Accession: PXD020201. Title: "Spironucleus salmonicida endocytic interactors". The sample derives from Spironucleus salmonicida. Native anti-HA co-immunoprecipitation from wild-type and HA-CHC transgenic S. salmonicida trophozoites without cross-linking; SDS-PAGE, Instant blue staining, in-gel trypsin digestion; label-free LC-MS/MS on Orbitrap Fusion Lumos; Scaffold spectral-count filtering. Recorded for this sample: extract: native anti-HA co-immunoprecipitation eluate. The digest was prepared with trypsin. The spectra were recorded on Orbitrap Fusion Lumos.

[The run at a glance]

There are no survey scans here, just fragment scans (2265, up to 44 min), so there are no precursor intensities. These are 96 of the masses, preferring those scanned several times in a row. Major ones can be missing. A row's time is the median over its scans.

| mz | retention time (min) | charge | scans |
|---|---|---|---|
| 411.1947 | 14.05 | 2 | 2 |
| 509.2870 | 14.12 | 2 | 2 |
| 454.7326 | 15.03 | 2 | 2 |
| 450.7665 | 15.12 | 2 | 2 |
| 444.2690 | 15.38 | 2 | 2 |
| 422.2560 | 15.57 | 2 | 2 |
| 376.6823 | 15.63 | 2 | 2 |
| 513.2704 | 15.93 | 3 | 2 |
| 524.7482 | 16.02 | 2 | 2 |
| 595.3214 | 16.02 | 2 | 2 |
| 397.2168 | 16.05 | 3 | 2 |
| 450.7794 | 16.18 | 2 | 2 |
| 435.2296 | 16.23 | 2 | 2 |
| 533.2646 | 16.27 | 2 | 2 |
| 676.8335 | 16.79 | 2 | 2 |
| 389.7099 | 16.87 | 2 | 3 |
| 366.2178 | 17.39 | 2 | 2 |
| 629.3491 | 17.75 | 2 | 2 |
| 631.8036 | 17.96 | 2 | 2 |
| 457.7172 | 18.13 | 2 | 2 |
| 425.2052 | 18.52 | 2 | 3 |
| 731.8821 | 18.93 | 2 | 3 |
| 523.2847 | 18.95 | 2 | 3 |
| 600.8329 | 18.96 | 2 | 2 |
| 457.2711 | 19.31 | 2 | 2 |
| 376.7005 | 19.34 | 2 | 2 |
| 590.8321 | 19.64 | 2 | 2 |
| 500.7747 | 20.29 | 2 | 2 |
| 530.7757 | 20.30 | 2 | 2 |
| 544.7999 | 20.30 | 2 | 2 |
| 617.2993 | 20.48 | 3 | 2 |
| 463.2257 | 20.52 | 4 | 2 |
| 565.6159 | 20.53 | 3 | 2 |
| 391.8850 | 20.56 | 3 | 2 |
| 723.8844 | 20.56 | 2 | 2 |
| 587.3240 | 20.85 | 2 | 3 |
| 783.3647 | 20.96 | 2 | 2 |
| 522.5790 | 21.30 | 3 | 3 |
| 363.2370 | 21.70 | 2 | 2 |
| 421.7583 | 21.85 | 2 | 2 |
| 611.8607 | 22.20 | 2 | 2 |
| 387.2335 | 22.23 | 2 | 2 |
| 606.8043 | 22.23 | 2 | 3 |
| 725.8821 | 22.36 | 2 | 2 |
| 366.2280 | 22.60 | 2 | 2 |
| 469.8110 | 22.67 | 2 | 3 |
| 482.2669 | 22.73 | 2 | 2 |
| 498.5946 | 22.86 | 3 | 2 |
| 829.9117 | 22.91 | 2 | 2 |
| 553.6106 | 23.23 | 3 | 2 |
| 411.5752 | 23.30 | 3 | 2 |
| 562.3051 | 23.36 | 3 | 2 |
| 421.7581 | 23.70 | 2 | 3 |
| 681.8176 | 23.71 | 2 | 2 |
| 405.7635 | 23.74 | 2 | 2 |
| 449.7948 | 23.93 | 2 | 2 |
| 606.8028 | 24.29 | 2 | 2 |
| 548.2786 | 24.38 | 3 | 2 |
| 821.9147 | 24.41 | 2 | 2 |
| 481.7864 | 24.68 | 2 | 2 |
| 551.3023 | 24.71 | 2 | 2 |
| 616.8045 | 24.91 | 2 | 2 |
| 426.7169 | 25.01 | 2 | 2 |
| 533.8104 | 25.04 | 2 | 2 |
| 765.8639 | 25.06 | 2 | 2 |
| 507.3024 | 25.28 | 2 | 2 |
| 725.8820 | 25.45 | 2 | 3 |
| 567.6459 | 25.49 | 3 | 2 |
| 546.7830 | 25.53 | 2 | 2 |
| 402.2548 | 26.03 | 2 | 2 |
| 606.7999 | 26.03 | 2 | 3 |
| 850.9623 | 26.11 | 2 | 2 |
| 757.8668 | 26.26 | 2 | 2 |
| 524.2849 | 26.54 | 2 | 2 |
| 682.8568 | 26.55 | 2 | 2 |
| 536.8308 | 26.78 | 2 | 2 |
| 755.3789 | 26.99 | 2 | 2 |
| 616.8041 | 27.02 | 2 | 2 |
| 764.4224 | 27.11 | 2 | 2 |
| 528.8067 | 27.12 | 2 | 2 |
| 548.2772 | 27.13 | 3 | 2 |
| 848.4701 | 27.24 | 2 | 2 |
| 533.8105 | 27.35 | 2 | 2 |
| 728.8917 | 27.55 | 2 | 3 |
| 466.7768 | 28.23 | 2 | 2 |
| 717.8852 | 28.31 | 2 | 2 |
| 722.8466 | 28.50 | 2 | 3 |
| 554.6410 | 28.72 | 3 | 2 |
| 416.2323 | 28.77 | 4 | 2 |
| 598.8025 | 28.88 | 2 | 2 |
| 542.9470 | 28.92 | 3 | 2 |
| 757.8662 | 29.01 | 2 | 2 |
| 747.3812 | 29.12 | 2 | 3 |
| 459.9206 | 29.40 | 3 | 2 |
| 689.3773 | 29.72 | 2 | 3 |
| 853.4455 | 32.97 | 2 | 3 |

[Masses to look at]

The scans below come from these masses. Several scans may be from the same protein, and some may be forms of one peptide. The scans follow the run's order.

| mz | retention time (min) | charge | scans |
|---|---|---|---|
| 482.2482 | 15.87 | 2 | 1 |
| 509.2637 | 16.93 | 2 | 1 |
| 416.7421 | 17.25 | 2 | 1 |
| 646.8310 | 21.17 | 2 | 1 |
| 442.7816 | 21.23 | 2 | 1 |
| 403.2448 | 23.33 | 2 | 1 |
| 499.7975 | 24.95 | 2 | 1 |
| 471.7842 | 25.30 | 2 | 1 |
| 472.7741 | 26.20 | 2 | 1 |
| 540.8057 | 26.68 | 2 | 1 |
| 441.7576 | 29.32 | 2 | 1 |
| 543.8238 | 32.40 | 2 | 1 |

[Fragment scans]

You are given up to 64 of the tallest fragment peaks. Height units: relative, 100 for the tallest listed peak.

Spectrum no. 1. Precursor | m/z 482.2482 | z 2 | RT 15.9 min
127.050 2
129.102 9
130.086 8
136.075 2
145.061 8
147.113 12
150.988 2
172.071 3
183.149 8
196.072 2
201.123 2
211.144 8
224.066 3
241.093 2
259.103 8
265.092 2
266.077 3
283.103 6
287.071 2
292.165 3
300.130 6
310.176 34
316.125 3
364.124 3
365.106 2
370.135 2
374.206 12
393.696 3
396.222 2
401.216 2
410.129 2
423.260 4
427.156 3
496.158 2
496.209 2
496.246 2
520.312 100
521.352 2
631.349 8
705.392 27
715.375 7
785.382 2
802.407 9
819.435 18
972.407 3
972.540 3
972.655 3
Suggested sequence: GSNGQPLYK
Confidence: secure, 99%
Protein: Uncharacterized protein (SS50377_10353, V6LY13)
Fragment ions:
127.050,b2-H2O
129.102,y1-H2O
130.086,y1-NH3
136.075,imm. Y
145.061,b2
147.113,y1
172.071,int NG
183.149,int PL-CO
211.144,int PL
241.093,b3-H2O
259.103,b3
292.165,y2-H2O
300.130,int NGQ
310.176,y2
316.125,b4
374.206,int PLY
396.222,int GQPL
423.260,y3
427.156,b5-NH3
520.312,y4
631.349,y5-NH3
705.392,y6
802.407,y7-NH3
819.435,y7

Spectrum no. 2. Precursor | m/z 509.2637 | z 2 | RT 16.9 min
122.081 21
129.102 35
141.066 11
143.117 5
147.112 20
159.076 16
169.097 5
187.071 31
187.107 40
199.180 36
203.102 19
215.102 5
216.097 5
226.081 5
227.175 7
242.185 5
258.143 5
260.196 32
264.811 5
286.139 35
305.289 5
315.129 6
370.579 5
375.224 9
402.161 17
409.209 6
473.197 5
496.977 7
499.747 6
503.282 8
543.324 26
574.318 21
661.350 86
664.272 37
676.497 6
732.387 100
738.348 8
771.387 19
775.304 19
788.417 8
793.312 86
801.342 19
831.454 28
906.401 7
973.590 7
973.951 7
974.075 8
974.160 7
Suggested sequence: ADVASAQDLK
Confidence: secure, 99%
Protein: Uncharacterized protein (SS50377_10353, V6LY13)
Fragment ions:
129.102,y1-H2O
147.112,y1
159.076,a2
187.071,b2
187.107,int DV-CO
215.102,int DV
242.185,y2-H2O
258.143,a3
260.196,y2
286.139,b3
315.129,int AQD
375.224,y3
402.161,int SAQD
503.282,y4
574.318,y5
661.350,y6
732.387,y7
831.454,y8

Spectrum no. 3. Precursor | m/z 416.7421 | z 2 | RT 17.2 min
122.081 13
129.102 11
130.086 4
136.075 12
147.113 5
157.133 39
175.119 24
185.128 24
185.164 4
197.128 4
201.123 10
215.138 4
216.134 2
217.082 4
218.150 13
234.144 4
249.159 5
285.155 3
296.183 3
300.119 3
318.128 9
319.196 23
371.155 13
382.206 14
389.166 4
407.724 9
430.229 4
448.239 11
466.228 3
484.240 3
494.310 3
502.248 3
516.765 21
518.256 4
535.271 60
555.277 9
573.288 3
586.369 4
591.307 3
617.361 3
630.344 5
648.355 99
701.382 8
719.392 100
Suggested sequence: IAISETAK
Confidence: secure, 99%
Protein: Aminoacyl-histidine dipeptidase (SS50377_15464, V6LIP5)
Fragment ions:
129.102,y1-H2O
130.086,y1-NH3
147.113,y1
157.133,a2
185.128,b2
201.123,y2-NH3
217.082,int SE
218.150,y2
300.119,int SET-H2O
318.128,int SET
319.196,y3
389.166,int SETA
430.229,y4-H2O
448.239,y4
535.271,y5
630.344,y6-H2O
648.355,y6
701.382,y7-H2O
719.392,y7

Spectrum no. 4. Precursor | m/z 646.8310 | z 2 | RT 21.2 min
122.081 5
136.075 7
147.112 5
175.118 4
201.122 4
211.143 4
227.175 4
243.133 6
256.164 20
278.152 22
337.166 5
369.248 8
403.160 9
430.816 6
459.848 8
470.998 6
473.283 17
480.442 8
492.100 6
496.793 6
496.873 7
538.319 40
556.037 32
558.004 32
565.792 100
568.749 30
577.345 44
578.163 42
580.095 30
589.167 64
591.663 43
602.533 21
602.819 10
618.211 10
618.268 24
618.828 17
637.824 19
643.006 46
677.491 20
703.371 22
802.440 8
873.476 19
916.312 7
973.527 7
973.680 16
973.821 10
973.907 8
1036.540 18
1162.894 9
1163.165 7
Suggested sequence: QQYAVSLAQER
Confidence: favoured, 80%
Other contenders: none of these [outside chance, 20%]
Protein: WD40 domain-containing protein (SS50377_18519, V6LCP2), if the peptide is right
Fragment ions:
136.075,imm. Y
175.118,y1
403.160,b3-NH3
637.824,precursor-H2O^2
703.371,y6
802.440,y7
873.476,y8
1036.540,y9

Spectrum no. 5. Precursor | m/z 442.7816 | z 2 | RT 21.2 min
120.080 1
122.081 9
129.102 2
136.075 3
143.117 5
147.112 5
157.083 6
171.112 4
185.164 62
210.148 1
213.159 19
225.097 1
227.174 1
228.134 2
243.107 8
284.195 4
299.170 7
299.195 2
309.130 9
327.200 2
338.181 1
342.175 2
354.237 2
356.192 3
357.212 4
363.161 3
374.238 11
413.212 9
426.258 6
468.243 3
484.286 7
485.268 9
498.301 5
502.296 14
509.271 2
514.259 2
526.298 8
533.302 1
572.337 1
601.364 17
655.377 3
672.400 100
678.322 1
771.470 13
Suggested sequence: LVAVQNLK
Confidence: secure, 99%
Protein: WD40 domain-containing protein (SS50377_18519, V6LCP2)
Fragment ions:
129.102,y1-H2O
143.117,int VA-CO
147.112,y1
171.112,int VA
185.164,a2
213.159,b2
228.134,int VQ
243.107,int QN
284.195,b3
299.170,int AVQ
342.175,int VQN
356.192,int QNL
357.212,y3-NH3
374.238,y3
413.212,int AVQN
484.286,y4-H2O
485.268,y4-NH3
502.296,y4
601.364,y5
655.377,y6-NH3
672.400,y6
771.470,y7

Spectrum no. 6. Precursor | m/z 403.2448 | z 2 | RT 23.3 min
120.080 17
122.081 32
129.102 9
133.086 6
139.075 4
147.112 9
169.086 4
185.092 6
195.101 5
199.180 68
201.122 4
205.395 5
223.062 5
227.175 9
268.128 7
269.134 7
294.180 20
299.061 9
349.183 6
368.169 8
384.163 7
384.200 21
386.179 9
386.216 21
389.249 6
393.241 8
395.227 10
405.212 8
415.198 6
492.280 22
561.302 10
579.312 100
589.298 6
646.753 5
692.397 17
Suggested sequence: LISPTFK
Confidence: secure, 99%
Protein: Uncharacterized protein (SS50377_20189, A0A9P8LYP0)
Fragment ions:
120.080,imm. F
129.102,y1-H2O
147.112,y1
185.092,int SP
199.180,a2
201.122,int IS
227.175,b2
294.180,y2
395.227,y3
492.280,y4
561.302,y5-H2O
579.312,y5
692.397,y6

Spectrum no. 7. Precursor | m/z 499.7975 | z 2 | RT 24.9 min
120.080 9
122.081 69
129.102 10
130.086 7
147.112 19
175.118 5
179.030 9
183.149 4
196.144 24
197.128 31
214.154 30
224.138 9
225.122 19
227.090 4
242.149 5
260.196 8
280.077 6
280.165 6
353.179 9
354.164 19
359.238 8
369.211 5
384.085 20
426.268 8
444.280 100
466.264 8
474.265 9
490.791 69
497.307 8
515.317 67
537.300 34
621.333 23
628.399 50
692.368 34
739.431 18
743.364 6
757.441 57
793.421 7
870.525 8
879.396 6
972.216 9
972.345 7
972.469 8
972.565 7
Suggested sequence: QLEIAPSLK
Confidence: secure, 99%
Protein: Uncharacterized protein (SS50377_20189, A0A9P8LYP0)
Fragment ions:
129.102,y1-H2O
130.086,y1-NH3
147.112,y1
214.154,a2
224.138,b2-H2O
225.122,b2-NH3
242.149,b2
260.196,y2
353.179,b3-H2O
354.164,b3-NH3
369.211,int IAPS
426.268,y4-H2O
444.280,y4
466.264,b4-H2O
490.791,precursor-H2O^2
497.307,y5-H2O
515.317,y5
537.300,b5-H2O
628.399,y6
739.431,y7-H2O
757.441,y7
870.525,y8

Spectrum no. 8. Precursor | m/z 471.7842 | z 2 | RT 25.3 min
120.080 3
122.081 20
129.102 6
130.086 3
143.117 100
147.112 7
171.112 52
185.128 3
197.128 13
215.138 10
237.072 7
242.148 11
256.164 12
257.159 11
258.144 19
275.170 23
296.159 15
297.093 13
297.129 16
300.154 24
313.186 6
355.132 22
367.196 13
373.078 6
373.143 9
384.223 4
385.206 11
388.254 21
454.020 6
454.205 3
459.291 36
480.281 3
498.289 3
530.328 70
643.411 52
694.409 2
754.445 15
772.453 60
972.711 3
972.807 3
Suggested sequence: GLEIAALQK
Confidence: secure, 99%
Protein: WD40 domain-containing protein (SS50377_18519, V6LCP2)
Fragment ions:
129.102,y1-H2O
130.086,y1-NH3
143.117,a2
147.112,y1
171.112,b2
185.128,int IA
242.148,int LQ
256.164,int IAA
257.159,y2-H2O
258.144,y2-NH3
275.170,y2
300.154,b3
313.186,int ALQ
384.223,int AALQ
385.206,int EIAA
388.254,y3
459.291,y4
530.328,y5
643.411,y6
754.445,y7-H2O
772.453,y7

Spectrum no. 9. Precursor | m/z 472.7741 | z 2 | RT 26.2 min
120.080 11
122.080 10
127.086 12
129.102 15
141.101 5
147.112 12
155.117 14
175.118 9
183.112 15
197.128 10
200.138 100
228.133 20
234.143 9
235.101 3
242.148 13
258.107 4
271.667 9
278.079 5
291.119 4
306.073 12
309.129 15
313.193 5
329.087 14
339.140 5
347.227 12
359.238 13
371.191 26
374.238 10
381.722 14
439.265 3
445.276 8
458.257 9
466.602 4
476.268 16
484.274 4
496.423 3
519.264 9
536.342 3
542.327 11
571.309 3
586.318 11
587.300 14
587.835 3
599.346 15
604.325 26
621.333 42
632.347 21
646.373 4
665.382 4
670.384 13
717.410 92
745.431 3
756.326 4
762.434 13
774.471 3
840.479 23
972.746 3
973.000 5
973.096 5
Suggested sequence: NIIQELSK
Confidence: secure, 99%
Protein: Aminoacyl-histidine dipeptidase (SS50377_15464, V6LIP5)
Fragment ions:
129.102,y1-H2O
147.112,y1
200.138,a2
228.133,b2
234.143,y2
242.148,int IQ
258.107,int QE
347.227,y3
371.191,int IQE
458.257,y4-H2O
476.268,y4
484.274,int IIQE
586.318,y5-H2O
587.300,y5-NH3
604.325,y5
717.410,y6
Probably co-isolated: NGHPILLAGPAGLGK (3+, m/z 472.28): b3 309.129, y4 374.238, y5 445.276, b5 519.264, y6 542.327, y7 599.346, b6 632.347, y8 670.384, b7 745.431

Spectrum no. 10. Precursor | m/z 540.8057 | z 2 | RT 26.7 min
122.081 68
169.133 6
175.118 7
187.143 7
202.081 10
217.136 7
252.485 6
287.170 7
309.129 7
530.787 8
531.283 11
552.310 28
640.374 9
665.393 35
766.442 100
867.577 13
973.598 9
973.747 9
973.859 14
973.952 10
Suggested sequence: SGGITITYLR
Confidence: secure, 99%
Protein: Pyruvate-flavodoxin oxidoreductase 2 (SS50377_18347, K7R5F6)
Fragment ions:
175.118,y1
202.081,b3
552.310,y4
665.393,y5
766.442,y6

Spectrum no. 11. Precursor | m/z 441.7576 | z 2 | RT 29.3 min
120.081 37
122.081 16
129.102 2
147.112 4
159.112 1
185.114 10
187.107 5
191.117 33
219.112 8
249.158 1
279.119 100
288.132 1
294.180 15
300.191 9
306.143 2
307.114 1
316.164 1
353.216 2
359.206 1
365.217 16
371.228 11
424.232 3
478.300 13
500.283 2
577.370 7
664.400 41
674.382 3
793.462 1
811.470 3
Suggested sequence: AFSVIAFK
Confidence: secure, 99%
Protein: Uncharacterized protein (SS50377_10353, V6LY13)
Fragment ions:
120.081,imm. F
129.102,y1-H2O
147.112,y1
159.112,int SV-CO
187.107,int SV
191.117,a2
219.112,b2
288.132,b3-H2O
294.180,y2
300.191,int SVI
306.143,b3
365.217,y3
371.228,int SVIA
478.300,y4
500.283,b5-H2O
577.370,y5
664.400,y6
793.462,y7-H2O
811.470,y7

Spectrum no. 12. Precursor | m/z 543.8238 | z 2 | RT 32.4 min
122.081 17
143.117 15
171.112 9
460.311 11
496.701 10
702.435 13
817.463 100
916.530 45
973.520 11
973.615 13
Suggested sequence: GLVDEISLLK
Confidence: probable, 90%
Protein: WD40 domain-containing protein (SS50377_18519, V6LCP2)
Fragment ions:
143.117,a2
171.112,b2
460.311,y4
702.435,y6
817.463,y7
916.530,y8

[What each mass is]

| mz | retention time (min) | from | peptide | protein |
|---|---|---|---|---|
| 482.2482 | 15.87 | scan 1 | GSNGQPLYK | Uncharacterized protein (V6LY13) |
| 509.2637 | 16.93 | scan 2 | ADVASAQDLK | Uncharacterized protein (V6LY13) |
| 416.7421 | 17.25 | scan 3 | IAISETAK | Aminoacyl-histidine dipeptidase (V6LIP5) |
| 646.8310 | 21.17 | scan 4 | QQYAVSLAQER (uncertain) | WD40 domain-containing protein (V6LCP2), if the peptide is right |
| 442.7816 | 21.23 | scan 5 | LVAVQNLK | WD40 domain-containing protein (V6LCP2) |
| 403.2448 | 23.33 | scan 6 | LISPTFK | Uncharacterized protein (A0A9P8LYP0) |
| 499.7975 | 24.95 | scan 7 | QLEIAPSLK | Uncharacterized protein (A0A9P8LYP0) |
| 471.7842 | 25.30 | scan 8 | GLEIAALQK | WD40 domain-containing protein (V6LCP2) |
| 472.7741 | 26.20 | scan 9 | NIIQELSK | Aminoacyl-histidine dipeptidase (V6LIP5) |
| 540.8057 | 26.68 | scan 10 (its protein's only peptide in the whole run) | SGGITITYLR | Pyruvate-flavodoxin oxidoreductase 2 (K7R5F6) (rests on one peptide) |
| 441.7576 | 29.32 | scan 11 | AFSVIAFK | Uncharacterized protein (V6LY13) |
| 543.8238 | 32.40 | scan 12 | GLVDEISLLK | WD40 domain-containing protein (V6LCP2) |

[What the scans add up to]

- Scans 1, 2 and 11: 3 peptides of Uncharacterized protein (SS50377_10353, V6LY13). These scans cover residues 218-227, 340-348 and 702-709 of its 1696 residues.
- Scans 3 and 9: 2 peptides of Aminoacyl-histidine dipeptidase (SS50377_15464, V6LIP5). These scans cover residues 420-427 and 490-497 of its 497 residues.
- Scans 5, 8 and 12: 3 peptides of WD40 domain-containing protein (SS50377_18519, V6LCP2). These scans cover residues 2083-2091, 2121-2128 and 2247-2256 of its 2261 residues. Scan 4 may belong here too.
- Scans 6 and 7: 2 peptides of Uncharacterized protein (SS50377_20189, A0A9P8LYP0). These scans cover residues 1782-1788 and 1792-1800 of its 1970 residues.